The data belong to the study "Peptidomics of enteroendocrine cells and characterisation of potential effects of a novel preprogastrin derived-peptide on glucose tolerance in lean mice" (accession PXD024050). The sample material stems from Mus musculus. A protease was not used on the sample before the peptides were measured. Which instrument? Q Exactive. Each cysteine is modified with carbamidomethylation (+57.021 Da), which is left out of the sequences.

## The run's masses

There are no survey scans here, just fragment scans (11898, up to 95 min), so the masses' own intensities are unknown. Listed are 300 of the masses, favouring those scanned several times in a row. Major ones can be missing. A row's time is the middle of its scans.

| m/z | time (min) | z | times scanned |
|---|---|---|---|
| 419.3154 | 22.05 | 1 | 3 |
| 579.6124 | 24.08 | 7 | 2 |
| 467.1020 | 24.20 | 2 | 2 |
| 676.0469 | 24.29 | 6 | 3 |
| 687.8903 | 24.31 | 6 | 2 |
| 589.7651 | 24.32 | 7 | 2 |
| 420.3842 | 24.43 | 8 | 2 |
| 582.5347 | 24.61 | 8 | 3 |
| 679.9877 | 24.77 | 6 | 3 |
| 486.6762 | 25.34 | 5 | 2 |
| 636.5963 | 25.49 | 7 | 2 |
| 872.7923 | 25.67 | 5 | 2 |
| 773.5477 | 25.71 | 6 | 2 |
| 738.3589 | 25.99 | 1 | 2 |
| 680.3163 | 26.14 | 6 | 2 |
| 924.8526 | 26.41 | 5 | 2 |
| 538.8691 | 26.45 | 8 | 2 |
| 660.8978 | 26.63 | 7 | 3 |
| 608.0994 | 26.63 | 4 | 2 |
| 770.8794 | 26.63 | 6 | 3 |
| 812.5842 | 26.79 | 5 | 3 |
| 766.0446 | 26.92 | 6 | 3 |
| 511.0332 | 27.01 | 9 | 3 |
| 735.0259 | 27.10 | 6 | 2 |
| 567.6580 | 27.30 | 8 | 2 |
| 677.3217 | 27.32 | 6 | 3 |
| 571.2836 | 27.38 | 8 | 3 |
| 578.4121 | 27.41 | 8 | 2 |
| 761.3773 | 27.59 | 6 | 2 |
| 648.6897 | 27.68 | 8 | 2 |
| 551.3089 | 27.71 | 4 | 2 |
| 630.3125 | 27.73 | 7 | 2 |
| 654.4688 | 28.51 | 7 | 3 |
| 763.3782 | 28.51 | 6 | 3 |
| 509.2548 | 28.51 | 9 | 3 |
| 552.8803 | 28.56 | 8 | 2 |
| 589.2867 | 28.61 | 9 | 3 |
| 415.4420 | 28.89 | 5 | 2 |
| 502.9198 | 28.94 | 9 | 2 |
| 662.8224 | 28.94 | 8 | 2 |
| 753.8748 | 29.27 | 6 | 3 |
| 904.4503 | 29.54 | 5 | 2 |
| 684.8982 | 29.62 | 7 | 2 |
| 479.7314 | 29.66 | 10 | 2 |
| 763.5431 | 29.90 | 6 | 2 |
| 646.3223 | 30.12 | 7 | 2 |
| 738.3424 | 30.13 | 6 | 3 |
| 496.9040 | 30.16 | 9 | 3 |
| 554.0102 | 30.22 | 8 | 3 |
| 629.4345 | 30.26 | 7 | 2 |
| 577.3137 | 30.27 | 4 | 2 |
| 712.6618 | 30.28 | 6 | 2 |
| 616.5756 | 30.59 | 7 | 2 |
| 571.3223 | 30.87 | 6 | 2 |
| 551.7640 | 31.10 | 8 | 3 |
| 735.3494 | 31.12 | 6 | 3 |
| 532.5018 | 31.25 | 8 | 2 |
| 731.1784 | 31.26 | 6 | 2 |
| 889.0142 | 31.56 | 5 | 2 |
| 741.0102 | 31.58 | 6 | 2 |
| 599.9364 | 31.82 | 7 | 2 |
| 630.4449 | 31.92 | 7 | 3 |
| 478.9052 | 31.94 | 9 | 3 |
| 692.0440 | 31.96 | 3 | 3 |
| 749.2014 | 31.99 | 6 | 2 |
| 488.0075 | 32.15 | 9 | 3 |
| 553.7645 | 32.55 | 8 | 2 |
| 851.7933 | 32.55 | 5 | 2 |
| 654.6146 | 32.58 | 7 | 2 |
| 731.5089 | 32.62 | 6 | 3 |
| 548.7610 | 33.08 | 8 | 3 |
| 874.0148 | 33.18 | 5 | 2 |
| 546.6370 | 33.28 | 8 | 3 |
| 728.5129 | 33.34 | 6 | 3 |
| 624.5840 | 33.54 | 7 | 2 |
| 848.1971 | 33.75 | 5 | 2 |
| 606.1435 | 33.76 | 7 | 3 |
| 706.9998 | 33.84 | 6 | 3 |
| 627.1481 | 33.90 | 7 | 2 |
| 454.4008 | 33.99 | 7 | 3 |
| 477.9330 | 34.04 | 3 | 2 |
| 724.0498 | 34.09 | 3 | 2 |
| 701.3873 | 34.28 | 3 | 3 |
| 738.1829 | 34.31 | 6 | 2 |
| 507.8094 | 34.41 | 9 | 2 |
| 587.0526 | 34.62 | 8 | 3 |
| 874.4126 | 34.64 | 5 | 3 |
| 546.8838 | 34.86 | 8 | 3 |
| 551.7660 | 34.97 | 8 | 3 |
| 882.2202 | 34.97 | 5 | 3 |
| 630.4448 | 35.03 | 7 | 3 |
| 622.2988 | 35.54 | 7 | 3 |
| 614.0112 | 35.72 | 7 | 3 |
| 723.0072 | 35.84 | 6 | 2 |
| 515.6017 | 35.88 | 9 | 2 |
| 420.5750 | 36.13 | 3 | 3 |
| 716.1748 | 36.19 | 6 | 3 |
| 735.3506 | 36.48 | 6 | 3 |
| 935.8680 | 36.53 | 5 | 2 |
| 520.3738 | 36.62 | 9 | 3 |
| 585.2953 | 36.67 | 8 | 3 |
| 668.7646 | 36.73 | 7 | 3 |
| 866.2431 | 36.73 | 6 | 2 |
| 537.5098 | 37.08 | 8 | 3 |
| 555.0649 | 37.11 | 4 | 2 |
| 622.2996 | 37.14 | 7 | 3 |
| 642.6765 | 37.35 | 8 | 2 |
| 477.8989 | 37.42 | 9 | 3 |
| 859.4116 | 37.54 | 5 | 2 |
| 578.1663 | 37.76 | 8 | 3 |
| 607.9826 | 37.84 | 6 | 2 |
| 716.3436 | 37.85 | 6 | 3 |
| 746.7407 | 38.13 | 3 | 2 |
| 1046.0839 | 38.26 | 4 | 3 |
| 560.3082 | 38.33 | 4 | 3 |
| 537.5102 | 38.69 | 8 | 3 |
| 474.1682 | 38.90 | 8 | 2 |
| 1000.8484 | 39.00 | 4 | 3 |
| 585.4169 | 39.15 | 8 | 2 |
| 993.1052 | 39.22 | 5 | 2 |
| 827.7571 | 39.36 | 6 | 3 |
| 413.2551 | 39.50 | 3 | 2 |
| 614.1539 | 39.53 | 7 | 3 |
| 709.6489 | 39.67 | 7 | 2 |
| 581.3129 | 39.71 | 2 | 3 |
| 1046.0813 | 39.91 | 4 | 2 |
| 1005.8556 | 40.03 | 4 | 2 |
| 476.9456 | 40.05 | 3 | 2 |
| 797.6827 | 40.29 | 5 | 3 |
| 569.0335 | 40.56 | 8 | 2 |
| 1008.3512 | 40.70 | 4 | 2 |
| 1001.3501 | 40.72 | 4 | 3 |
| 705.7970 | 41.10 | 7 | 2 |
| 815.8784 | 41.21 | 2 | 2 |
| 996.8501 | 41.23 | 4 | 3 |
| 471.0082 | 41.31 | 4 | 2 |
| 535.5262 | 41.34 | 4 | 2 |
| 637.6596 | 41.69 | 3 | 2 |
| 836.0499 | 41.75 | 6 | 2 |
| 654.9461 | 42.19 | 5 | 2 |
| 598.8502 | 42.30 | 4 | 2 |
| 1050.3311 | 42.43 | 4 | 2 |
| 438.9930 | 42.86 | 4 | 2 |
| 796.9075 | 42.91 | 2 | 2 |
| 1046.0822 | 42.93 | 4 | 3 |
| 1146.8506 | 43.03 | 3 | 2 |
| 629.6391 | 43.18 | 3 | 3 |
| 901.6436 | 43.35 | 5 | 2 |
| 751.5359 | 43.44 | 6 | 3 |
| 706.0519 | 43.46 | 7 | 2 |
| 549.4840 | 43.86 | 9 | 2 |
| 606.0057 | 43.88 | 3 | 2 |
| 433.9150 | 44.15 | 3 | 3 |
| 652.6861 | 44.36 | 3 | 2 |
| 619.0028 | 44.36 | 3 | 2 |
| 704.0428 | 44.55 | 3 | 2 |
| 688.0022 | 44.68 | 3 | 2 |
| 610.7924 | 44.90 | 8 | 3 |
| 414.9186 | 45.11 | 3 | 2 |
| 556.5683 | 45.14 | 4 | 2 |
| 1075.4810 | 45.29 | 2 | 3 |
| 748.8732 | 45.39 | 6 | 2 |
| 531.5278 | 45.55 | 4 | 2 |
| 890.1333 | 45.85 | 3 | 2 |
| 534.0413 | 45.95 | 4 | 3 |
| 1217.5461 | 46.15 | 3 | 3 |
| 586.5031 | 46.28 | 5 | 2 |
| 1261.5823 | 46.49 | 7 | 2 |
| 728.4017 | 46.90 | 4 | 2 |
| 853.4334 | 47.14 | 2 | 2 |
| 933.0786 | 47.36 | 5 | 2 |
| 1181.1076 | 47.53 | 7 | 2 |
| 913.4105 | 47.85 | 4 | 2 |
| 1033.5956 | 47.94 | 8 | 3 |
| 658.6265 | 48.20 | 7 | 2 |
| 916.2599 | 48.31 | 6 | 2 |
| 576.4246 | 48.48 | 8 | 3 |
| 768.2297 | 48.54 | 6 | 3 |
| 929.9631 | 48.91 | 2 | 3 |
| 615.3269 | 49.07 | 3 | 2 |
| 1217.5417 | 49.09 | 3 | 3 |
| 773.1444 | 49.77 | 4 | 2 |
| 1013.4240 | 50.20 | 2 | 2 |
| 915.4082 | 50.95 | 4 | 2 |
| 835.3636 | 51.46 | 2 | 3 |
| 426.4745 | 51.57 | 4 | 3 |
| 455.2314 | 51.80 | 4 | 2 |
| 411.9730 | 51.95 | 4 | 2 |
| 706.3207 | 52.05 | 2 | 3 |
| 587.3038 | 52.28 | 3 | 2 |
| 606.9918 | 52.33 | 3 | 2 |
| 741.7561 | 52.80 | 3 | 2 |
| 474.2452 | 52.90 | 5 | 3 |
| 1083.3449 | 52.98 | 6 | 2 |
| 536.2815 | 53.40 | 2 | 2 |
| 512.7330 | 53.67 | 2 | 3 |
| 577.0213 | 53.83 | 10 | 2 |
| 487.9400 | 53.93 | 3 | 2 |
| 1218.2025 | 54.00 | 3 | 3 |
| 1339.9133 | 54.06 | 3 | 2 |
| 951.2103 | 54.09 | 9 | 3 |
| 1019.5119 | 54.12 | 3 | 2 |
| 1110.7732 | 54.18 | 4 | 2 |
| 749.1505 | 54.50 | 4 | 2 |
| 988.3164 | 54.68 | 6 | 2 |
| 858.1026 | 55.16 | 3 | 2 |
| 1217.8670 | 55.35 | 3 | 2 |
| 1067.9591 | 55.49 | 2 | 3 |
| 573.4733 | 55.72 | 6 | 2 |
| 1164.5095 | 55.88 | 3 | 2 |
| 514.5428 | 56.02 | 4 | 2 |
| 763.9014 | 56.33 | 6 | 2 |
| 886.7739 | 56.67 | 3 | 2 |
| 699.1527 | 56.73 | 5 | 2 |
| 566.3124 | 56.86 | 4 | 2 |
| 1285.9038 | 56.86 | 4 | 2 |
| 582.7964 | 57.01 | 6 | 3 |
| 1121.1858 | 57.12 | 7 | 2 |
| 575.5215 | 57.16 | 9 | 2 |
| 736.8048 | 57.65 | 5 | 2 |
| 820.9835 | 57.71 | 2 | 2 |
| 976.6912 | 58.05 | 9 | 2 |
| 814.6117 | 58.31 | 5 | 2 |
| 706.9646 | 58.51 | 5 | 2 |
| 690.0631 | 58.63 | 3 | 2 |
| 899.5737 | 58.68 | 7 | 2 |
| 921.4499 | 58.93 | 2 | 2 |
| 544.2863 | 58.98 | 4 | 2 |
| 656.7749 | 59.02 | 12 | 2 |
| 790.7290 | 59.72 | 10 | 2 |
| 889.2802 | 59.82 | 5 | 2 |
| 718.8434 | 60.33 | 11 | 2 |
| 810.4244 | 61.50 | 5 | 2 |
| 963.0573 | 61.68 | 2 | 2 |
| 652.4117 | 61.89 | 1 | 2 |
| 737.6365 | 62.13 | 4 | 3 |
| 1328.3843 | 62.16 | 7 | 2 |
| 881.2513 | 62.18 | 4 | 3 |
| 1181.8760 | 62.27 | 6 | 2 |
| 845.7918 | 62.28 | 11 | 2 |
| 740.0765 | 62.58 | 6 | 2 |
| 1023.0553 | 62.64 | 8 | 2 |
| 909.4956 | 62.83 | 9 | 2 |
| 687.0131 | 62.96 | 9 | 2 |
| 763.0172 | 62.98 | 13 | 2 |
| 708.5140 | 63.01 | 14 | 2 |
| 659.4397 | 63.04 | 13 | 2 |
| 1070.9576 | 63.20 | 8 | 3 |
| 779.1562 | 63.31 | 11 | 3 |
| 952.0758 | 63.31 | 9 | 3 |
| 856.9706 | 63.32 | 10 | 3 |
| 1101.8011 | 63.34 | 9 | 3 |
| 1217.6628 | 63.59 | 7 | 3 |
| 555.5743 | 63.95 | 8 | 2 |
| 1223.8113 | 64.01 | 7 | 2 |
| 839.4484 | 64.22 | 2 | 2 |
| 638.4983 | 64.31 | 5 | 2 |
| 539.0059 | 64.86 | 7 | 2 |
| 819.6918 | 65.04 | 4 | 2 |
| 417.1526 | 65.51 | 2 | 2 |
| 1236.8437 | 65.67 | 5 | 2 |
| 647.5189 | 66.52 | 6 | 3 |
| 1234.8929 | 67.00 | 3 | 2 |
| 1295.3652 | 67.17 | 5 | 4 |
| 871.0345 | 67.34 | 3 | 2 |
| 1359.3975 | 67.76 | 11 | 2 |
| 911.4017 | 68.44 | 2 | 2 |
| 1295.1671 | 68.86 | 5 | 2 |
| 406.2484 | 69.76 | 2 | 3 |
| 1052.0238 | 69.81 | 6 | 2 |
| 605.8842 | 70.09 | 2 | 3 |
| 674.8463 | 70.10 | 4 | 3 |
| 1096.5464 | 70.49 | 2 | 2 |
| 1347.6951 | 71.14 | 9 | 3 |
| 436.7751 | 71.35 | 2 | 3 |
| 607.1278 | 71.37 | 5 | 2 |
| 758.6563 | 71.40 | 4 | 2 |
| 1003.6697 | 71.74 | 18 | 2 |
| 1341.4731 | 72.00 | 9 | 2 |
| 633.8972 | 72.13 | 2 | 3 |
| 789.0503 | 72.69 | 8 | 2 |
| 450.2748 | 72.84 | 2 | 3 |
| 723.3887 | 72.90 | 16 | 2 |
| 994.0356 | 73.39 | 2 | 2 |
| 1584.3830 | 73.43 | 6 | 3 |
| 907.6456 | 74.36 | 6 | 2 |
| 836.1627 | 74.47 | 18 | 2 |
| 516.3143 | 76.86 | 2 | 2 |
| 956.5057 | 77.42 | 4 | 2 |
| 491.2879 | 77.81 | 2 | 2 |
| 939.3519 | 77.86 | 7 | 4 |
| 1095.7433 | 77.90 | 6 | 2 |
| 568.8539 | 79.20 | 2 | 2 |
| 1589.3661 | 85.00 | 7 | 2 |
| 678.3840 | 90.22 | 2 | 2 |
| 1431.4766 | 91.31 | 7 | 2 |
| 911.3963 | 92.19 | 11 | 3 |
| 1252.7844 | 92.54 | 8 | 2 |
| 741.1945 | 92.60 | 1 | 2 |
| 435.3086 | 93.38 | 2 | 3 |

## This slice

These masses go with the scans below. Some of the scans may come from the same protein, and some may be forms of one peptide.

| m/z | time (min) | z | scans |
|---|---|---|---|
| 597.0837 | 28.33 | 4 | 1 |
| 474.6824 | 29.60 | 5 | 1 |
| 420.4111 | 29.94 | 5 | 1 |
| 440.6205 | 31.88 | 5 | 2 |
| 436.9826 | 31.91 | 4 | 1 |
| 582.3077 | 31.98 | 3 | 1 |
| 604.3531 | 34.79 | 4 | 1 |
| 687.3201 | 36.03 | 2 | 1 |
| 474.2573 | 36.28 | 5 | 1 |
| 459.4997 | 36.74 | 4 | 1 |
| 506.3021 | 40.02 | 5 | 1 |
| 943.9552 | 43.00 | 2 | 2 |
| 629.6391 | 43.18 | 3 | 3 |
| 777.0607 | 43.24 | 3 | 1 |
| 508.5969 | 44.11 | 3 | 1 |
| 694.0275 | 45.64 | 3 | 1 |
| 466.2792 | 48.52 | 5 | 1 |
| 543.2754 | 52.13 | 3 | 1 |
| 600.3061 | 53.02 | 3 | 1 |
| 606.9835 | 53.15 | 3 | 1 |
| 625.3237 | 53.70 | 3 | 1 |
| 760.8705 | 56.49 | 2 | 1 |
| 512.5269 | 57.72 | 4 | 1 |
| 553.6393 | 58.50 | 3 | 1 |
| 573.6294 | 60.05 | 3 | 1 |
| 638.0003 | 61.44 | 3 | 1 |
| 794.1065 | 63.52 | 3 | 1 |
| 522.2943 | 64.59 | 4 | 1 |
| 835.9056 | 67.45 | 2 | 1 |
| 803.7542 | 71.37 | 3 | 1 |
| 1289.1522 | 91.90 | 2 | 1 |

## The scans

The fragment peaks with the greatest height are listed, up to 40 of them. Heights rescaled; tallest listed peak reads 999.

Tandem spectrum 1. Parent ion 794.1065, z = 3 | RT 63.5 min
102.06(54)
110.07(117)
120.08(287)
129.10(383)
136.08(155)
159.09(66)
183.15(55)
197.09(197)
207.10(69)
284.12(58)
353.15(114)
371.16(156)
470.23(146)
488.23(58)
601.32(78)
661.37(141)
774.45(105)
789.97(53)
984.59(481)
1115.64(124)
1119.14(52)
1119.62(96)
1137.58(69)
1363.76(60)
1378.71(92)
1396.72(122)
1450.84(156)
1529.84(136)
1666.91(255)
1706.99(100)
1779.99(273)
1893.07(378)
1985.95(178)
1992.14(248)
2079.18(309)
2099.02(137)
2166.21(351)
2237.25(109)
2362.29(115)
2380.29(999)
Putative peptide: [Acetyl]-TASSVLLHTGQKMPLIGLGTWK
Posterior probability: 0.99
Not ruled out: nothing close
Interpreted peaks: 661.37 y6 | 774.45 y7 | 984.59 y9 | 1115.64 y10 | 1529.84 y14 | 1666.91 y15 | 1779.99 y16 | 1893.07 y17 | 1992.14 y18 | 2079.18 y19 | 2166.21 y20 | 2237.25 y21 | 1119.14 y21(2+) | 488.23 b5 | 601.32 b6 | 1137.58 b11 | 1396.72 b13 | 129.10 y1-H2O | 197.09 b2-H2O | 284.12 b3-H2O | 371.16 b4-H2O | 470.23 b5-H2O | 1378.71 b13-H2O | 2380.29 precursor | 110.07 imm(H) | 159.09 imm(W)

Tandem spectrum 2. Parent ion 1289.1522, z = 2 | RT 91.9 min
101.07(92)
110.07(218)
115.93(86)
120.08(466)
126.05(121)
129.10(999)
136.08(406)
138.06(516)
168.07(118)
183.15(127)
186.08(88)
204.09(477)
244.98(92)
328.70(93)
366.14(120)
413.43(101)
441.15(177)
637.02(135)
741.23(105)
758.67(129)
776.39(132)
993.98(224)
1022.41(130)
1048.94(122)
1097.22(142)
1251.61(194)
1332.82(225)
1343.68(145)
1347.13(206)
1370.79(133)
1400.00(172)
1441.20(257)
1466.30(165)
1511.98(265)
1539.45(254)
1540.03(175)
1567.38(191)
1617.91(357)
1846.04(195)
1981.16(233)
Putative peptide: no reliable match

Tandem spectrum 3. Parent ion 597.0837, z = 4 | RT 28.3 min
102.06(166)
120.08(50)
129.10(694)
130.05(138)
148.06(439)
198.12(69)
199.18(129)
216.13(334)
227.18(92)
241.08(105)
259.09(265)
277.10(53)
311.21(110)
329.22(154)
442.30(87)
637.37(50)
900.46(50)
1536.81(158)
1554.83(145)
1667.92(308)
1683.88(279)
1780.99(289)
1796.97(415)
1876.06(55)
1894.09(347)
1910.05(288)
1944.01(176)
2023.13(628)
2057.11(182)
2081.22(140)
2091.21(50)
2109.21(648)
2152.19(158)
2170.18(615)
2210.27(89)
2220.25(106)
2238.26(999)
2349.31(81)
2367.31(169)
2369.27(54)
Putative peptide: SKLILFPRKPSAPKKGDSSAEE
Posterior probability: 0.90
Not ruled out: nothing close
Interpreted peaks: 148.06 y1 | 277.10 y2 | 1683.88 y16 | 1944.01 y18 | 2057.11 y19 | 2170.18 y20 | 216.13 b2 | 329.22 b3 | 442.30 b4 | 2109.21 b20 | 2238.26 b21 | 130.05 y1-H2O | 259.09 y2-H2O | 2152.19 y20-H2O | 198.12 b2-H2O | 311.21 b3-H2O | 2091.21 b20-H2O | 2220.25 b21-H2O | 2081.22 a20 | 2210.27 a21 | 199.18 int. LI-CO | 227.18 int. LI | 102.06 imm(E) | 120.08 imm(F)

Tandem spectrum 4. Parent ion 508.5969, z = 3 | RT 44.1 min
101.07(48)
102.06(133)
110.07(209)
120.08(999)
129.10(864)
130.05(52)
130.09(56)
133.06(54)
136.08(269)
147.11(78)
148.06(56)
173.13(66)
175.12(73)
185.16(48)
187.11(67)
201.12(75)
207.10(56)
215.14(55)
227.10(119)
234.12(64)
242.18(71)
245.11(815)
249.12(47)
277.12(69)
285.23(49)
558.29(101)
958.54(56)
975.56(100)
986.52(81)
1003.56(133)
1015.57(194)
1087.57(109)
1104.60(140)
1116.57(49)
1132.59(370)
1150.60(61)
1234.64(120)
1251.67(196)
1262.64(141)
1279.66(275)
Putative peptide: KLTGKDVNFEFPE
Posterior probability: 0.90
Not ruled out: nothing close
Interpreted peaks: 148.06 y1 | 245.11 y2 | 242.18 b2 | 1132.59 b10 | 1279.66 b11 | 130.05 y1-H2O | 227.10 y2-H2O | 986.52 b9-NH3 | 558.29 b10-NH3(2+) | 1262.64 b11-NH3 | 1104.60 a10 | 1251.67 a11 | 215.14 int. LT | 249.12 int. FE-CO | 277.12 int. FE | 102.06 imm(E) | 120.08 imm(F)

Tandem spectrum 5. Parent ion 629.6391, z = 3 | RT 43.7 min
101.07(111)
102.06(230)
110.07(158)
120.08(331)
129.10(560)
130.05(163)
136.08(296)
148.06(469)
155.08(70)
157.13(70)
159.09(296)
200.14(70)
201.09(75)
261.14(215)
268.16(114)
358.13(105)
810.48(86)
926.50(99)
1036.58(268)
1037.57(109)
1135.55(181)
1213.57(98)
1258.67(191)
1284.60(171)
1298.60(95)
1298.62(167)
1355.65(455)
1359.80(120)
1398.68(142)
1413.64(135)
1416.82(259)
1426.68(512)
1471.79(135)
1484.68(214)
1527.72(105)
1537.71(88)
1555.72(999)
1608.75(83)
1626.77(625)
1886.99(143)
Putative peptide: AAWGKIGGHGAEYGAEALE
Posterior probability: 0.55
Not ruled out: AAWGKVGGHAAEYGAEALE 0.35
Interpreted peaks for the first candidate: 148.06 y1 | 261.14 y2 | 1135.55 b12 | 1298.62 b13 | 1355.65 b14 | 1426.68 b15 | 1555.72 b16 | 1626.77 b17 | 130.05 y1-H2O | 1484.68 y15-NH3 | 1537.71 b16-H2O | 1608.75 b17-H2O | 1398.68 a15 | 1527.72 a16 | 201.09 int. AE | 102.06 imm(E) | 110.07 imm(H) | 136.08 imm(Y) | 159.09 imm(W)

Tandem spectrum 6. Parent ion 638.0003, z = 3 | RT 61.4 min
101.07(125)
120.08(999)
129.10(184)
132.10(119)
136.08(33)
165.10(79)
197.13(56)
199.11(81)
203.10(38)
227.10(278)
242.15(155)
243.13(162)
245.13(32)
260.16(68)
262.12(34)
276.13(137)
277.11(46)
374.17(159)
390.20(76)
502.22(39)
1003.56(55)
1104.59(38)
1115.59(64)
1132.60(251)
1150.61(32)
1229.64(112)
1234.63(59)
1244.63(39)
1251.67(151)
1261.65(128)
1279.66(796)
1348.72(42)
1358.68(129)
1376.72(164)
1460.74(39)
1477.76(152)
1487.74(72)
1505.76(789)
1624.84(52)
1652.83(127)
Putative peptide: KLTGKDVNFEFPEFQL
Posterior probability: 0.90
Not ruled out: nothing close
Interpreted peaks: 132.10 y1 | 260.16 y2 | 1003.56 b9 | 1132.60 b10 | 1279.66 b11 | 1376.72 b12 | 1505.76 b13 | 1652.83 b14 | 242.15 y2-H2O | 243.13 y2-NH3 | 390.20 y3-NH3 | 1261.65 b11-H2O | 1487.74 b13-H2O | 1251.67 a11 | 1348.72 a12 | 1477.76 a13 | 1624.84 a14 | 199.11 int. PE-CO | 227.10 int. PE | 245.13 int. FP | 262.12 int. NF | 276.13 int. FQ | 374.17 int. EFP | 120.08 imm(F)

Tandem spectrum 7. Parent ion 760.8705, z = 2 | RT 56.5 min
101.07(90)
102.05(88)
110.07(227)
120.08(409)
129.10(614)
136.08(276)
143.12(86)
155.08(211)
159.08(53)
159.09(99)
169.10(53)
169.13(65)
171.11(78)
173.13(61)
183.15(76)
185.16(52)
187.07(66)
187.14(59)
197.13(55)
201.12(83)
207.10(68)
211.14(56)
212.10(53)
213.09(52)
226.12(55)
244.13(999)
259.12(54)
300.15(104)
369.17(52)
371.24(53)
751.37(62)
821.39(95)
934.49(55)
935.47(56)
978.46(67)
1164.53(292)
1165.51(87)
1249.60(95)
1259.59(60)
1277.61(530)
Putative peptide: DALANAAGHLDDLPGA
Posterior probability: 0.90
Not ruled out: nothing close
Interpreted peaks: 244.13 y3 | 187.07 b2 | 300.15 b3 | 821.39 b9 | 934.49 b10 | 1164.53 b12 | 1277.61 b13 | 226.12 y3-H2O | 1259.59 b13-H2O | 159.08 a2 | 155.08 int. PG | 183.15 int. LP-CO | 211.14 int. LP | 110.07 imm(H)

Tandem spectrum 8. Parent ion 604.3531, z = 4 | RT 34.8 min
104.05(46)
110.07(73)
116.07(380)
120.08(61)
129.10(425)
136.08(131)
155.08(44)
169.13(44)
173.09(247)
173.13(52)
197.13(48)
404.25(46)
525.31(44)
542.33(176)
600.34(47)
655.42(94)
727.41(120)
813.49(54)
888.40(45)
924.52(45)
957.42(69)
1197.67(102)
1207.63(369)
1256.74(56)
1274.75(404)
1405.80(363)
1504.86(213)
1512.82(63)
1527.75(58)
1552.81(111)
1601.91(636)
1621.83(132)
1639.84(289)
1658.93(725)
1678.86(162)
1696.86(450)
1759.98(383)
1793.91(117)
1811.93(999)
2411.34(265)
Putative peptide: KLATQLTGPVMPIRNVYKKEK
Posterior probability: 0.90
Not ruled out: nothing close
Interpreted peaks: 404.25 y3 | 1274.75 y10 | 1405.80 y11 | 1504.86 y12 | 1601.91 y13 | 1658.93 y14 | 1759.98 y15 | 542.33 b5 | 813.49 b8 | 129.10 y1-H2O | 1256.74 y10-H2O | 525.31 b5-NH3 | 155.08 int. GP | 169.13 int. PV-CO | 173.09 int. AT | 197.13 int. PV | 104.05 imm(M) | 136.08 imm(Y)

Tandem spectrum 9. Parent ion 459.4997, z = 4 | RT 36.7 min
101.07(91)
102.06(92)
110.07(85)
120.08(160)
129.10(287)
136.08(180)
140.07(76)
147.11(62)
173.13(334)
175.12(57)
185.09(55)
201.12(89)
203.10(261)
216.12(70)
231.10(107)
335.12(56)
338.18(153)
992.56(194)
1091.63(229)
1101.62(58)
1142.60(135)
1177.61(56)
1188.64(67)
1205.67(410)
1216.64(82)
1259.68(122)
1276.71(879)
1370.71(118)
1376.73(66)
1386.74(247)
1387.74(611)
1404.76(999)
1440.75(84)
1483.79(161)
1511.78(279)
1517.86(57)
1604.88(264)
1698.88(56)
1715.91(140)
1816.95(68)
Putative peptide: TESLQANVQRLKEYR
Posterior probability: 0.99
Not ruled out: nothing close
Interpreted peaks: 175.12 y1 | 338.18 y2 | 992.56 y7 | 1091.63 y8 | 1205.67 y9 | 1276.71 y10 | 1404.76 y11 | 1517.86 y12 | 1604.88 y13 | 231.10 b2 | 1188.64 y9-NH3 | 1259.68 y10-NH3 | 1386.74 y11-H2O | 1387.74 y11-NH3 | 1715.91 y14-H2O | 203.10 a2 | 173.13 int. SL-CO | 201.12 int. SL | 102.06 imm(E) | 136.08 imm(Y)

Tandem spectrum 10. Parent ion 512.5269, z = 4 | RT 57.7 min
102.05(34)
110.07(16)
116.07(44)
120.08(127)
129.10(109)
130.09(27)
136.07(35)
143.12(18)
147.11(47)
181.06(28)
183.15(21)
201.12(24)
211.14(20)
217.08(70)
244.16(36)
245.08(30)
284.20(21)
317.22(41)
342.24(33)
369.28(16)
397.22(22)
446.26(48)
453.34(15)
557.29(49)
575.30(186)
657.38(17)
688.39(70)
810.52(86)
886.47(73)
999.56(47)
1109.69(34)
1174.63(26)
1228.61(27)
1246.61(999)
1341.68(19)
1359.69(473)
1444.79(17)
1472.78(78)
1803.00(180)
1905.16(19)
Putative peptide: TRSGETVRLMDLLEEGLK
Posterior probability: 0.90
Not ruled out: nothing close
Interpreted peaks: 147.11 y1 | 317.22 y3 | 446.26 y4 | 575.30 y5 | 688.39 y6 | 1246.61 b11 | 1359.69 b12 | 1472.78 b13 | 129.10 y1-H2O | 130.09 y1-NH3 | 557.29 y5-H2O | 1228.61 b11-H2O | 1341.68 b12-H2O | 1444.79 a13 | 201.12 int. TV | 102.05 imm(E)

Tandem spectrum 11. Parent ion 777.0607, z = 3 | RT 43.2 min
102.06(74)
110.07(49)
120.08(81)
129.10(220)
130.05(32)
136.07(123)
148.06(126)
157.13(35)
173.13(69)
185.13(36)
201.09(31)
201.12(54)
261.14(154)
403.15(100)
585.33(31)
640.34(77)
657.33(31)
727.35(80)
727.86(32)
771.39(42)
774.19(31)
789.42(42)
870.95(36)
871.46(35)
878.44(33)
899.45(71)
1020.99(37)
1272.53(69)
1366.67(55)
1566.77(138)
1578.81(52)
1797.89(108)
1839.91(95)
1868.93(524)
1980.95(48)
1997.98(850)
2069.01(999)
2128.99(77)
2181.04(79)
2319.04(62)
Putative peptide: SNIKAAWGKIGGHGAEYGAEALE
Posterior probability: 0.90
Not ruled out: nothing close
Interpreted peaks: 148.06 y1 | 261.14 y2 | 585.33 b6 | 789.42 b16(2+) | 870.95 b17(2+) | 1797.89 b18 | 899.45 b18(2+) | 1868.93 b19 | 1997.98 b20 | 2069.01 b21 | 130.05 y1-H2O | 1980.95 b20-NH3 | 771.39 precursor-NH3(3+) | 157.13 int. AL-CO | 185.13 int. AL | 201.09 int. AE | 102.06 imm(E) | 110.07 imm(H) | 136.07 imm(Y)

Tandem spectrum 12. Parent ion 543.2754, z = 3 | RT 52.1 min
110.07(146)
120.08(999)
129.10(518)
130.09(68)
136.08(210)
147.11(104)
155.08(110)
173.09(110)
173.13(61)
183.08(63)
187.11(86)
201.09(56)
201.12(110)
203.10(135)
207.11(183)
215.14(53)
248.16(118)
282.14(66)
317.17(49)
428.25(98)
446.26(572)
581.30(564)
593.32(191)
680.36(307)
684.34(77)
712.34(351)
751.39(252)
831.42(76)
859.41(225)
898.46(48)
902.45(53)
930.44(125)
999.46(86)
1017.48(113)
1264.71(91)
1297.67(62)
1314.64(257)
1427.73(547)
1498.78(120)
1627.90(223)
Putative peptide: EALERMFASFPTTK
Posterior probability: 0.99
Not ruled out: nothing close
Interpreted peaks: 147.11 y1 | 248.16 y2 | 446.26 y4 | 680.36 y6 | 751.39 y7 | 898.46 y8 | 1314.64 y11 | 1427.73 y12 | 1498.78 y13 | 201.09 b2 | 129.10 y1-H2O | 130.09 y1-NH3 | 428.25 y4-H2O | 183.08 b2-H2O | 581.30 b5-H2O | 712.34 b6-H2O | 859.41 b7-H2O | 930.44 b8-H2O | 1017.48 b9-H2O | 173.09 a2 | 203.10 int. TT | 120.08 imm(F)

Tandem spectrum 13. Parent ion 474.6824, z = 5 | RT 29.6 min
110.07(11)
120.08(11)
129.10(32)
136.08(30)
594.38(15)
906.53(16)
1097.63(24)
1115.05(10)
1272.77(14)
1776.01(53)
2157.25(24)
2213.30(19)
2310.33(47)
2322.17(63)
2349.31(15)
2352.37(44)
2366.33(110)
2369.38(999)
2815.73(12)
Putative peptide: RIAPRPASGPIRPIVRCPTVR
Posterior probability: 0.60
Not ruled out: nothing close
Interpreted peaks: 1097.63 y9 | 1776.01 y16 | 2213.30 y20 | 594.38 b5 | 906.53 b9 | 1272.77 b12 | 2369.38 precursor

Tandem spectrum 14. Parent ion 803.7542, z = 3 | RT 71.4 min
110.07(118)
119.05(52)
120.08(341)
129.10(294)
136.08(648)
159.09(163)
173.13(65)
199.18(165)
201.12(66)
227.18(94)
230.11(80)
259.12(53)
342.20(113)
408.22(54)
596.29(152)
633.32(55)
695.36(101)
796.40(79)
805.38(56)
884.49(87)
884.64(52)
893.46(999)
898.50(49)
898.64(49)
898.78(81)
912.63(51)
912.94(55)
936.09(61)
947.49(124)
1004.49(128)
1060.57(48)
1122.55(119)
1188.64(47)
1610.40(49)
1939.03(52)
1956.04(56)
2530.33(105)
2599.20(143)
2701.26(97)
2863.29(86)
Putative peptide: LLDFGSLSNLQVTQPTVGMNFK
Posterior probability: 0.99
Not ruled out: nothing close
Interpreted peaks: 408.22 y3 | 596.29 y5 | 695.36 y6 | 796.40 y7 | 893.46 y8 | 1122.55 y10 | 227.18 b2 | 342.20 b3 | 633.32 b6 | 947.49 b9 | 1060.57 b10 | 1188.64 b11 | 129.10 y1-H2O | 1004.49 y9-NH3 | 199.18 a2 | 173.13 int. SL-CO | 201.12 int. SL | 230.11 int. TQ | 120.08 imm(F)

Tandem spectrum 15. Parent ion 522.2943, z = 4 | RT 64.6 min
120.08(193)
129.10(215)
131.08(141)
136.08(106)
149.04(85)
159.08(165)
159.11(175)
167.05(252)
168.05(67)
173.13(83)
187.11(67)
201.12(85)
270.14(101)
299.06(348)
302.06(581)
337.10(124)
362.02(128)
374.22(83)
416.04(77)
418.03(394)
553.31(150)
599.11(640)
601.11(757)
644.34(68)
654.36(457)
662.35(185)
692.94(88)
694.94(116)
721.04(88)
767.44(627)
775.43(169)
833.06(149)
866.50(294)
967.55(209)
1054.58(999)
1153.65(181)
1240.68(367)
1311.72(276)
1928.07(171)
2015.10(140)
Putative peptide: ASLDKFLASVSTVLTSKYR
Posterior probability: 0.50
Not ruled out: ASLDKFIASVSTVLTSKYR 0.50
Interpreted peaks for the first candidate: 553.31 y4 | 654.36 y5 | 767.44 y6 | 866.50 y7 | 967.55 y8 | 1054.58 y9 | 1153.65 y10 | 1240.68 y11 | 1311.72 y12 | 1928.07 y17 | 2015.10 y18 | 159.08 b2 | 662.35 b6 | 775.43 b7 | 644.34 b6-H2O | 131.08 a2 | 159.11 int. SV-CO | 173.13 int. SL-CO | 187.11 int. SV | 201.12 int. SL | 120.08 imm(F) | 136.08 imm(Y)

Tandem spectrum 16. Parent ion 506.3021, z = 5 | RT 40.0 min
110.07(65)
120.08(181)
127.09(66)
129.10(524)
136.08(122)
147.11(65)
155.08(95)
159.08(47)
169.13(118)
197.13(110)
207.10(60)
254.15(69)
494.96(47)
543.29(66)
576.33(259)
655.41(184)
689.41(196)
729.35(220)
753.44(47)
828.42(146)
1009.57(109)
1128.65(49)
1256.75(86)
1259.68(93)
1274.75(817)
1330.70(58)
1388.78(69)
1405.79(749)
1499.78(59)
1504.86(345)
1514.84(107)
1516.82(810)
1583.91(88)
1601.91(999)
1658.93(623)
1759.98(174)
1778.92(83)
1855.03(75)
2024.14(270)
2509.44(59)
Compared with scan 8, this peptide measures about 113.09 Da heavier. Shared peaks include that scan's y10, y11, y12, y13, y14 and y15. Shifted by that mass: that scan's b5 to 655.41 (b6 here).
Putative peptide: LKLATQLTGPVMPIRNVYKKEK
Posterior probability: 0.90
Not ruled out: nothing close
Interpreted peaks: 147.11 y1 | 1274.75 y10 | 1405.79 y11 | 1504.86 y12 | 1601.91 y13 | 1658.93 y14 | 1759.98 y15 | 655.41 b6 | 129.10 y1-H2O | 1256.75 y10-H2O | 1583.91 y13-H2O | 169.13 b3-H2O(2+) | 127.09 int. GP-CO | 155.08 int. GP | 159.08 int. TG | 197.13 int. PV | 254.15 int. GPV | 136.08 imm(Y)

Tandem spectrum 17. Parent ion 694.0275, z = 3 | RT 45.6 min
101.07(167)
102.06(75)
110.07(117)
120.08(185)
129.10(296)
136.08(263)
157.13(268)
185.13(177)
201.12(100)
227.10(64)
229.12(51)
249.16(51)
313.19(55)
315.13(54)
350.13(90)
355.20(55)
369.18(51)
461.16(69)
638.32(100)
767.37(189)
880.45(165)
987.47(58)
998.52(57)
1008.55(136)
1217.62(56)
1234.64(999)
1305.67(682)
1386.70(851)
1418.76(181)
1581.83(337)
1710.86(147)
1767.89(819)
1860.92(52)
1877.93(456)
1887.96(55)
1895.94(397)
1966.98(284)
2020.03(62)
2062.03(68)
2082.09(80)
Putative peptide: LAQGEYIAPEKIENVYSR
Posterior probability: 0.99
Not ruled out: nothing close
Interpreted peaks: 638.32 y5 | 767.37 y6 | 880.45 y7 | 1008.55 y8 | 1234.64 y10 | 1305.67 y11 | 1418.76 y12 | 1581.83 y13 | 1710.86 y14 | 1767.89 y15 | 1895.94 y16 | 1966.98 y17 | 185.13 b2 | 313.19 b3 | 1217.62 y10-NH3 | 1877.93 y16-H2O | 1887.96 b17-H2O | 157.13 a2 | 227.10 int. PE | 315.13 int. QGE | 350.13 int. GEY | 355.20 int. PEK | 102.06 imm(E) | 136.08 imm(Y)

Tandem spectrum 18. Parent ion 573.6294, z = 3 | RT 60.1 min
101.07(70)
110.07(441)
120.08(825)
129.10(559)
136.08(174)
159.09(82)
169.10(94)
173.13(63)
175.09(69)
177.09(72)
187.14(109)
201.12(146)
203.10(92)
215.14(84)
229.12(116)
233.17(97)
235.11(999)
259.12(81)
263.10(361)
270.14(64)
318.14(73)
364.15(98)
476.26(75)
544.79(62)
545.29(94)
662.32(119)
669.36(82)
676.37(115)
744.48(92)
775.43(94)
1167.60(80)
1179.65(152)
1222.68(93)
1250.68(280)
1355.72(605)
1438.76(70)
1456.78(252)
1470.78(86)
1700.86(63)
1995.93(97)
Putative peptide: DFTPAVHASLDKFLAS
Posterior probability: 0.45
Not ruled out: DFTPAVHASLDKFIAS 0.45
Interpreted peaks for the first candidate: 177.09 y2 | 476.26 y9(2+) | 544.79 y10(2+) | 1355.72 y13 | 1456.78 y14 | 263.10 b2 | 364.15 b3 | 775.43 y7-H2O | 669.36 y13-H2O(2+) | 1438.76 y14-H2O | 235.11 a2 | 169.10 int. PA | 173.13 int. SL-CO | 201.12 int. SL | 229.12 int. LD | 270.14 int. TPA | 110.07 imm(H) | 120.08 imm(F)

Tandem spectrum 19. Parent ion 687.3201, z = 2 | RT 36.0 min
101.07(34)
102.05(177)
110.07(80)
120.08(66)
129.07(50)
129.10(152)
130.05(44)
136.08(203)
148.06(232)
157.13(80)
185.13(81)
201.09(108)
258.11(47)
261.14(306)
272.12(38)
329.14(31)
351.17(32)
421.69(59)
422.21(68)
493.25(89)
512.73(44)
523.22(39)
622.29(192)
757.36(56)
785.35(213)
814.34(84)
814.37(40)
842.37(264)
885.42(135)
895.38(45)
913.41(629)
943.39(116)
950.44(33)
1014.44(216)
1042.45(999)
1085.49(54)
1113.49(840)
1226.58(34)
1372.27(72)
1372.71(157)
Putative peptide: VGGHAAEYGAEALE
Posterior probability: 0.85
Not ruled out: IGGHGAEYGAEALE 0.05
Interpreted peaks for the first candidate: 148.06 y1 | 261.14 y2 | 351.17 b4 | 422.21 b5 | 493.25 b6 | 622.29 b7 | 785.35 b8 | 842.37 b9 | 421.69 b9(2+) | 913.41 b10 | 1042.45 b11 | 1113.49 b12 | 1226.58 b13 | 130.05 y1-H2O | 512.73 b11-H2O(2+) | 129.10 a2 | 757.36 a8 | 885.42 a10 | 101.07 int. GA-CO | 129.07 int. GA | 157.13 int. AL-CO | 185.13 int. AL | 201.09 int. AE | 258.11 int. GAE | 272.12 int. AAE | 329.14 int. GAEA | 102.05 imm(E) | 110.07 imm(H) | 136.08 imm(Y)

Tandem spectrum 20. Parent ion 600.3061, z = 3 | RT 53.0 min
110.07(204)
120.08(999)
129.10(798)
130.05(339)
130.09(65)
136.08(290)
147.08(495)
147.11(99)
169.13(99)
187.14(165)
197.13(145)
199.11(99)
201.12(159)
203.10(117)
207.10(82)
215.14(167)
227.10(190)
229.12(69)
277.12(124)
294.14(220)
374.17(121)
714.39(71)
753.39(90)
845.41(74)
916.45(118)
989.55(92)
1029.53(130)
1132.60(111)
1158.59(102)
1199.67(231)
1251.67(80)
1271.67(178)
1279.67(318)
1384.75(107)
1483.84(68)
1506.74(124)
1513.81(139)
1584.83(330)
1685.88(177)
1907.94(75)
Against scan 6, this peptide measures about 113.08 Da lighter. Recurring here: scan 6's b10 and b11. Moved by the same mass: scan 6's y2 to 147.08 (y1 here).
Putative peptide: KLTGKDVNFEFPEFQ
Posterior probability: 0.90
Not ruled out: nothing close
Interpreted peaks: 147.08 y1 | 294.14 y2 | 1132.60 b10 | 1279.67 b11 | 753.39 b13(2+) | 130.05 y1-NH3 | 277.12 y2-NH3 | 1251.67 a11 | 374.17 int. EFP | 120.08 imm(F)

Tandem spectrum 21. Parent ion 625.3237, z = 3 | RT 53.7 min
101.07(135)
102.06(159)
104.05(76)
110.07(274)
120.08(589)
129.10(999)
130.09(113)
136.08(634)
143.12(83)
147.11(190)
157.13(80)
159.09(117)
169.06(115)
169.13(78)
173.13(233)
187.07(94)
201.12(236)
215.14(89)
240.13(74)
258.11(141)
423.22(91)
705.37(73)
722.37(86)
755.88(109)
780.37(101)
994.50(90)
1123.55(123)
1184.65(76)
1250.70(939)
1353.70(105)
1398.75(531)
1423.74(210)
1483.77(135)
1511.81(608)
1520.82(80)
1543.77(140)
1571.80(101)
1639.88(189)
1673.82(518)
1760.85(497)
Putative peptide: LSYSATKETLEEVFEK
Posterior probability: 0.90
Not ruled out: nothing close
Interpreted peaks: 147.11 y1 | 423.22 y3 | 780.37 y6 | 994.50 y8 | 1123.55 y9 | 1423.74 y12 | 755.88 y13(2+) | 1673.82 y14 | 1760.85 y15 | 201.12 b2 | 129.10 y1-H2O | 130.09 y1-NH3 | 173.13 a2 | 215.14 int. TL | 102.06 imm(E) | 120.08 imm(F) | 136.08 imm(Y)

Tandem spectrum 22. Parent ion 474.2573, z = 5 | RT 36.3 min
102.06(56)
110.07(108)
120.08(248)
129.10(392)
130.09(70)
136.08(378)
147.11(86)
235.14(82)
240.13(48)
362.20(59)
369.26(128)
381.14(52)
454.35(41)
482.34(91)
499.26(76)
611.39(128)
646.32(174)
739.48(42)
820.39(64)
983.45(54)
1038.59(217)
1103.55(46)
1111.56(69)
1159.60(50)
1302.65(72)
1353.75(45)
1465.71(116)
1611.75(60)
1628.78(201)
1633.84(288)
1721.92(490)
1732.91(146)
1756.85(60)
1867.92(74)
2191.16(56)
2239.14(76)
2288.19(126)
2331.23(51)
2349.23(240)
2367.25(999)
Putative peptide: RVIIEKYYTRLGNDFHTNK
Posterior probability: 0.99
Not ruled out: nothing close
Interpreted peaks: 147.11 y1 | 362.20 y3 | 499.26 y4 | 646.32 y5 | 1302.65 y11 | 1465.71 y12 | 1628.78 y13 | 1756.85 y14 | 369.26 b3 | 482.34 b4 | 611.39 b5 | 739.48 b6 | 1721.92 b14 | 129.10 y1-H2O | 130.09 y1-NH3 | 1611.75 y13-NH3 | 1867.92 y15-H2O | 120.08 b2-NH3(2+) | 454.35 a4 | 2367.25 precursor | 102.06 imm(E) | 110.07 imm(H) | 136.08 imm(Y)

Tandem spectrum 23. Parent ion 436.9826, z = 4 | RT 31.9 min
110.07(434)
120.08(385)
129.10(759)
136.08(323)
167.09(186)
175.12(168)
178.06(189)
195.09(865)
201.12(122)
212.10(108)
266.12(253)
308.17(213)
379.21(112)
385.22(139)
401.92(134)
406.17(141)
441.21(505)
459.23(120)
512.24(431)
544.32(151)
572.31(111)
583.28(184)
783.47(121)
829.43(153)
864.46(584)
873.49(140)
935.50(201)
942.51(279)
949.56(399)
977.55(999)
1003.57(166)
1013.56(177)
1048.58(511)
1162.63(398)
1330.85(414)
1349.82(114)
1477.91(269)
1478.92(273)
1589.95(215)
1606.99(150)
Putative peptide: GHGKKVADALANAAGHLD
Posterior probability: 0.90
Not ruled out: nothing close
Interpreted peaks: 441.21 y4 | 512.24 y5 | 583.28 y6 | 195.09 b2 | 864.46 b9 | 977.55 b10 | 1048.58 b11 | 1162.63 b12 | 212.10 y4-H2O(2+) | 167.09 a2 | 949.56 a10 | 266.12 int. AGH | 308.17 int. GHL | 379.21 int. AGHL | 110.07 imm(H)

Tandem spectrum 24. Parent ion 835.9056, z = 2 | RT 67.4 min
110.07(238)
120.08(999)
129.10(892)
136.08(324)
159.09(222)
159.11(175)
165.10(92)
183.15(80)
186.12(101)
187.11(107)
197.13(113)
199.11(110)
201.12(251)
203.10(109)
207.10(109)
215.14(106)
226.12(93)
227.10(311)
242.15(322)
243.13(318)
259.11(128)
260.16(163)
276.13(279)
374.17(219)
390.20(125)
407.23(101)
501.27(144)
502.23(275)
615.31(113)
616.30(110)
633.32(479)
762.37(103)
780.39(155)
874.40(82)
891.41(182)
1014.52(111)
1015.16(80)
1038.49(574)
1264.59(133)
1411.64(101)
Against scan 6, the neutral mass is about 241.18 Da lighter. The peaks in common include that scan's y2. Moved by the same mass: scan 6's b9 to 762.37 (b7 here), b10 to 891.41 (b8 here), b11 to 1038.49 (b9 here), b13 to 1264.59 (b11 here), b14 to 1411.64 (b12 here).
Putative peptide: TGKDVNFEFPEFQL
Posterior probability: 0.99
Not ruled out: nothing close
Interpreted peaks: 260.16 y2 | 407.23 y3 | 633.32 y5 | 780.39 y6 | 501.27 b5 | 615.31 b6 | 762.37 b7 | 891.41 b8 | 1038.49 b9 | 1264.59 b11 | 1411.64 b12 | 242.15 y2-H2O | 243.13 y2-NH3 | 390.20 y3-NH3 | 616.30 y5-NH3 | 874.40 b8-NH3 | 186.12 int. GK | 199.11 int. PE-CO | 227.10 int. PE | 276.13 int. FQ | 374.17 int. EFP | 502.23 int. PEFQ | 120.08 imm(F)

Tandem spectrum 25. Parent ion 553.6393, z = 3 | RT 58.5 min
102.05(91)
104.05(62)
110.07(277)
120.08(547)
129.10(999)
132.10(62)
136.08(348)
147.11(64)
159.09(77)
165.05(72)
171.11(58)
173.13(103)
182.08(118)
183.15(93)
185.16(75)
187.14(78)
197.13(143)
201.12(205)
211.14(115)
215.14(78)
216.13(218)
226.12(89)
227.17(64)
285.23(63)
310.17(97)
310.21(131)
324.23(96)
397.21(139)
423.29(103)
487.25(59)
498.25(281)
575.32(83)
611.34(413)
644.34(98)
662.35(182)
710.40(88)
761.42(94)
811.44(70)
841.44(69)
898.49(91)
Putative peptide: DKFLASVSTVLTSKY
Posterior probability: 0.50
Not ruled out: DKFIASVSTVLTSKY 0.50
Interpreted peaks for the first candidate: 182.08 y1 | 310.17 y2 | 397.21 y3 | 498.25 y4 | 611.34 y5 | 710.40 y6 | 898.49 y8 | 575.32 b5 | 662.35 b6 | 761.42 b7 | 226.12 b2-H2O | 644.34 b6-H2O | 216.13 a2 | 173.13 int. TV-CO | 187.14 int. LT-CO | 197.13 int. LT-H2O | 201.12 int. TV | 215.14 int. LT | 120.08 imm(F) | 136.08 imm(Y)

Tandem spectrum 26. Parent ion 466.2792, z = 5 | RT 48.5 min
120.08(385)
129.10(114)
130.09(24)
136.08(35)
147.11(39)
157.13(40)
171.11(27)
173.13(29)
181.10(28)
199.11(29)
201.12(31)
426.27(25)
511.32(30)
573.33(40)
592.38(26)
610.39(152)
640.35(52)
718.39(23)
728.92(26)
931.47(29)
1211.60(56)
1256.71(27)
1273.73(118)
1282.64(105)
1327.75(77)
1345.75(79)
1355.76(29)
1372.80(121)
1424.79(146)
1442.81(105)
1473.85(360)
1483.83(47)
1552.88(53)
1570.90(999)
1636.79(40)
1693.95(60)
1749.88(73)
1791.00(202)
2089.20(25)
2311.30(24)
Putative peptide: ALKPTVFPTVPRLLNRVYDK
Posterior probability: 0.90
Not ruled out: nothing close
Interpreted peaks: 147.11 y1 | 1273.73 y10 | 1372.80 y11 | 1473.85 y12 | 1570.90 y13 | 573.33 y14(3+) | 511.32 b5 | 610.39 b6 | 129.10 y1-H2O | 130.09 y1-NH3 | 1256.71 y10-NH3 | 728.92 y12-NH3(2+) | 1552.88 y13-H2O | 592.38 b6-H2O | 157.13 a2 | 171.11 int. PT-CO | 173.13 int. TV-CO | 181.10 int. PT-H2O | 199.11 int. PT | 201.12 int. TV | 426.27 int. KPTV | 120.08 imm(F) | 136.08 imm(Y)

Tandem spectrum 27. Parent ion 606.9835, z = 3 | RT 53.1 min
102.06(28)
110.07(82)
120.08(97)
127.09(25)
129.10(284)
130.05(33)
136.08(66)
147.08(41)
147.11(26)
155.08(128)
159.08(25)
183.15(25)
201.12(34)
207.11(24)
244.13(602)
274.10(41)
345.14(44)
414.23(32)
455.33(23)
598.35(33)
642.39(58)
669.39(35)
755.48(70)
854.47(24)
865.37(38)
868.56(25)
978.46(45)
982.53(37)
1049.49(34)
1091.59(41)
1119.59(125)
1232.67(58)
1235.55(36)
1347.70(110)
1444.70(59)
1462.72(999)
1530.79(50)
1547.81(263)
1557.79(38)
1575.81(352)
Compared with scan 7, the neutral mass is about 298.20 Da heavier. Shared peaks include scan 7's y3. Shifted by that mass: that scan's b3 to 598.35 (b6 here), b9 to 1119.59 (b12 here), b10 to 1232.67 (b13 here), b12 to 1462.72 (b15 here), b13 to 1575.81 (b16 here).
Putative peptide: KVADALANAAGHLDDLPGA
Posterior probability: 0.99
Not ruled out: nothing close
Interpreted peaks: 147.08 y2 | 244.13 y3 | 414.23 b4 | 598.35 b6 | 669.39 b7 | 854.47 b9 | 982.53 b11 | 1119.59 b12 | 1232.67 b13 | 1347.70 b14 | 1462.72 b15 | 1575.81 b16 | 1557.79 b16-H2O | 1091.59 a12 | 1547.81 a16 | 127.09 int. PG-CO | 155.08 int. PG | 110.07 imm(H)

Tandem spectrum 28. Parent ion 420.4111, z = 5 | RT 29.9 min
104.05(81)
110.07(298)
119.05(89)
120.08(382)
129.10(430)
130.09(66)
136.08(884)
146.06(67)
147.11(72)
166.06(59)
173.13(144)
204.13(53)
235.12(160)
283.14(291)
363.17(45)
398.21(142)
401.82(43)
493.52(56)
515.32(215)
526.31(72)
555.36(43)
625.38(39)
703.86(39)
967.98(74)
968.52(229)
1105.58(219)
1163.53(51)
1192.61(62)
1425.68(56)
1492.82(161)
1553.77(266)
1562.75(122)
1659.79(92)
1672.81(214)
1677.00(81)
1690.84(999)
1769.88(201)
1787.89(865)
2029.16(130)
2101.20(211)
Putative peptide: YFPHFDVSHGSAQVKGHGK
Posterior probability: 0.99
Not ruled out: nothing close
Interpreted peaks: 147.11 y1 | 204.13 y2 | 398.21 y4 | 526.31 y5 | 625.38 y6 | 968.52 y10 | 1105.58 y11 | 1192.61 y12 | 703.86 y14(2+) | 1553.77 y15 | 1690.84 y16 | 1787.89 y17 | 967.98 y18(2+) | 129.10 y1-H2O | 130.09 y1-NH3 | 1769.88 y17-H2O | 283.14 a2 | 235.12 int. PH | 110.07 imm(H) | 120.08 imm(F) | 136.08 imm(Y)

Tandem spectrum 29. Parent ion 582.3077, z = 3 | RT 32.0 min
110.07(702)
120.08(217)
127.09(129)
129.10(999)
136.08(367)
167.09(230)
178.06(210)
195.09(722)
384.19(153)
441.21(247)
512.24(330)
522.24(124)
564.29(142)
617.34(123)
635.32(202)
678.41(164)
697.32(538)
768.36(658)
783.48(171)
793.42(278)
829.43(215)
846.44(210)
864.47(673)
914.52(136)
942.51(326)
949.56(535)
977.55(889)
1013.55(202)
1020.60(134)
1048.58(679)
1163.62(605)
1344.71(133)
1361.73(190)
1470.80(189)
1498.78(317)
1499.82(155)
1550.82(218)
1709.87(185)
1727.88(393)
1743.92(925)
Same neutral mass as scan 23, in a different charge state and at about the same time. The peaks in common include scan 23's b2, b9, b10, b11, y4 and y5.
Putative peptide: GHGKKVADALANAAGHLD
Posterior probability: 0.99
Not ruled out: nothing close
Interpreted peaks: 384.19 y3 | 441.21 y4 | 512.24 y5 | 697.32 y7 | 768.36 y8 | 1550.82 y16 | 195.09 b2 | 678.41 b7 | 793.42 b8 | 864.47 b9 | 977.55 b10 | 1048.58 b11 | 617.34 b13(2+) | 1361.73 b15 | 1498.78 b16 | 1344.71 b15-NH3 | 167.09 a2 | 949.56 a10 | 1020.60 a11 | 110.07 imm(H)

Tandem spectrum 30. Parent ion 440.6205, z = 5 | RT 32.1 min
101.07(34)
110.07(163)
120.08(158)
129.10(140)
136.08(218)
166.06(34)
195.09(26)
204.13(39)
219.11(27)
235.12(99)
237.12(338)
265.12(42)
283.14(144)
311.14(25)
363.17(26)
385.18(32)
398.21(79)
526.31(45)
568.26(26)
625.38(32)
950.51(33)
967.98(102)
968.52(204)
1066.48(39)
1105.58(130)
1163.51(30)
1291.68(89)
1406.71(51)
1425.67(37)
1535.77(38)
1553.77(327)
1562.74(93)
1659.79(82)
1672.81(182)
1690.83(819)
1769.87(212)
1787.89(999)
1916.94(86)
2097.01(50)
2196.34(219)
Against scan 28, this peptide measures about 101.05 Da heavier. Recurring here: that scan's y5, y6, y10, y11, y15, y16, y17 and y18(2+).
Putative peptide: TYFPHFDVSHGSAQVKGHGK
Posterior probability: 0.99
Not ruled out: nothing close
Interpreted peaks: 204.13 y2 | 398.21 y4 | 526.31 y5 | 625.38 y6 | 968.52 y10 | 1105.58 y11 | 1291.68 y13 | 1406.71 y14 | 1553.77 y15 | 1690.83 y16 | 1787.89 y17 | 967.98 y18(2+) | 265.12 b2 | 129.10 y1-H2O | 950.51 y10-H2O | 1535.77 y15-H2O | 1672.81 y16-H2O | 1769.87 y17-H2O | 1916.94 y18-H2O | 237.12 a2 | 195.09 int. HG | 235.12 int. PH | 283.14 int. YF-CO | 311.14 int. YF | 101.07 imm(Q) | 110.07 imm(H) | 120.08 imm(F) | 136.08 imm(Y)

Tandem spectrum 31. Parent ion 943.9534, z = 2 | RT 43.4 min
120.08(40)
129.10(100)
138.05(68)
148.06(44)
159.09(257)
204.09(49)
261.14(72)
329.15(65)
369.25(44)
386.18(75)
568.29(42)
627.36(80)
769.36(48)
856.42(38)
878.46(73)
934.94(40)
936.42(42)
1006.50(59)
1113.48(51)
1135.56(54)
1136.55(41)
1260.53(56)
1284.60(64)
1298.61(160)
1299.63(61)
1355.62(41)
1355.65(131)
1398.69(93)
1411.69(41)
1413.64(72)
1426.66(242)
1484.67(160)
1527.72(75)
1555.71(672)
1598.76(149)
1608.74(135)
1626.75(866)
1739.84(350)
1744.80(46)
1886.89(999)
Relative to scan 11, the neutral mass is about 442.27 Da lighter. Recurring here: scan 11's y1 and y2. Moved by the same mass, divided by the ion's charge: that scan's b16(2+) to 568.29 (b12(2+) here), b19 to 1426.66 (b15 here), b20 to 1555.71 (b16 here), b21 to 1626.75 (b17 here).
Putative peptide: AAWGKIGGHGAEYGAEALE
Posterior probability: 0.99
Not ruled out: nothing close
Interpreted peaks: 148.06 y1 | 261.14 y2 | 1260.53 y13 | 1744.80 y17 | 386.18 b4 | 627.36 b6 | 878.46 b9 | 1006.50 b11 | 1135.56 b12 | 568.29 b12(2+) | 1298.61 b13 | 1355.65 b14 | 1426.66 b15 | 1555.71 b16 | 1626.75 b17 | 1739.84 b18 | 1355.62 y14-H2O | 1484.67 y15-NH3 | 769.36 b16-H2O(2+) | 1608.74 b17-H2O | 1398.69 a15 | 1527.72 a16 | 1598.76 a17 | 934.94 precursor-H2O(2+) | 1886.89 precursor | 159.09 imm(W)

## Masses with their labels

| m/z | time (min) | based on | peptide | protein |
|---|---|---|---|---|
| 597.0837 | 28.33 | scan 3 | SKLILFPRKPSAPKKGDSSAEE | Rpl13 |
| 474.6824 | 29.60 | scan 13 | RIAPRPASGPIRPIVRCPTVR (uncertain) | Rpl13, if the peptide is right |
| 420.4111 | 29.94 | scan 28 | YFPHFDVSHGSAQVKGHGK | Hba (or a close relative) |
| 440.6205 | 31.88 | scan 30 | TYFPHFDVSHGSAQVKGHGK | Hba (or a close relative) |
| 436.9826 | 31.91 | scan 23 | GHGKKVADALANAAGHLD | a variant or close relative of Hba |
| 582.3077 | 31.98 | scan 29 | GHGKKVADALANAAGHLD | a variant or close relative of Hba |
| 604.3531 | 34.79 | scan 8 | KLATQLTGPVMPIRNVYKKEK | Rpl13 |
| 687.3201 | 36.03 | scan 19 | VGGHAAEYGAEALE | HBA of Bos taurus (or a close relative), a contaminant |
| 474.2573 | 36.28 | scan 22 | RVIIEKYYTRLGNDFHTNK | Rps17 |
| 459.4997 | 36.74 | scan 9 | TESLQANVQRLKEYR | Rpl13 |
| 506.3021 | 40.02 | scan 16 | LKLATQLTGPVMPIRNVYKKEK | Rpl13 |
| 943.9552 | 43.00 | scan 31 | AAWGKIGGHGAEYGAEALE | Hba (or a close relative) |
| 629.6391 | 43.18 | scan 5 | AAWGKIGGHGAEYGAEALE (uncertain) | Hba (or a close relative), if the peptide is right |
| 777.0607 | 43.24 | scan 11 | SNIKAAWGKIGGHGAEYGAEALE | Hba (or a close relative) |
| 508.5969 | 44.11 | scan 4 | KLTGKDVNFEFPE | Rps7 |
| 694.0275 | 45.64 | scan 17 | LAQGEYIAPEKIENVYSR | Acsl5 |
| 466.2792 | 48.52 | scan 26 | ALKPTVFPTVPRLLNRVYDK | Acsl5 |
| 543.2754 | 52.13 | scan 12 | EALERMFASFPTTK | Hba (or a close relative) |
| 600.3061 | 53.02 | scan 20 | KLTGKDVNFEFPEFQ | Rps7 |
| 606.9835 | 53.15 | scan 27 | KVADALANAAGHLDDLPGA | a variant or close relative of Hba |
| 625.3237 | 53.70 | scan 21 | LSYSATKETLEEVFEK | Ncl |
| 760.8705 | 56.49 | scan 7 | DALANAAGHLDDLPGA | a variant or close relative of Hba |
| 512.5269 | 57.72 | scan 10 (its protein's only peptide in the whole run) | TRSGETVRLMDLLEEGLK | Rars1 (rests on one peptide) |
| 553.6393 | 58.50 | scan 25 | DKFLASVSTVLTSKY (I or L uncertain) | Hba (or a close relative) |
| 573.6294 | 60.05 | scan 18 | DFTPAVHASLDKFLAS (I or L uncertain) | Hba (or a close relative) |
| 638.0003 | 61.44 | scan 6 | KLTGKDVNFEFPEFQL | Rps7 |
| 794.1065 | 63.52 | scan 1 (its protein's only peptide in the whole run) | [Acetyl]-TASSVLLHTGQKMPLIGLGTWK | Akr1a1 (rests on one peptide) |
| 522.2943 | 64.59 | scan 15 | ASLDKFLASVSTVLTSKYR (I or L uncertain) | Hba (or a close relative) |
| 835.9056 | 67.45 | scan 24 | TGKDVNFEFPEFQL | Rps7 |
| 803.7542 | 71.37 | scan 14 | LLDFGSLSNLQVTQPTVGMNFK | Rps17 |
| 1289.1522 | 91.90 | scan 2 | unknown | - |

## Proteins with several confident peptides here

- Scans 3, 8, 9 and 16: 4 peptides of Large ribosomal subunit protein eL13 (Rpl13, P47963). These scans cover residues 107-165 of its 211 residues. Scan 13 may belong here too.
- Scans 4, 6, 20 and 24: 4 peptides of Small ribosomal subunit protein eS7 (Rps7, P62082). These scans cover residues 179-194 of its 194 residues.
- Scans 7, 11, 12, 15, 18, 23, 25, 27, 28, 29, 30 and 31: 11 peptides of Hemoglobin subunit alpha (Hba, P01942) or of its close relatives. Scan 5 may belong here too.
- Scans 14 and 22: 2 peptides of Small ribosomal subunit protein eS17 (Rps17, P63276). These scans cover residues 14-32 and 108-129 of its 135 residues.
- Scans 17 and 26: 2 peptides of Long-chain-fatty-acid--CoA ligase 5 (Acsl5, Q8JZR0). These scans cover residues 342-361 and 547-564 of its 683 residues.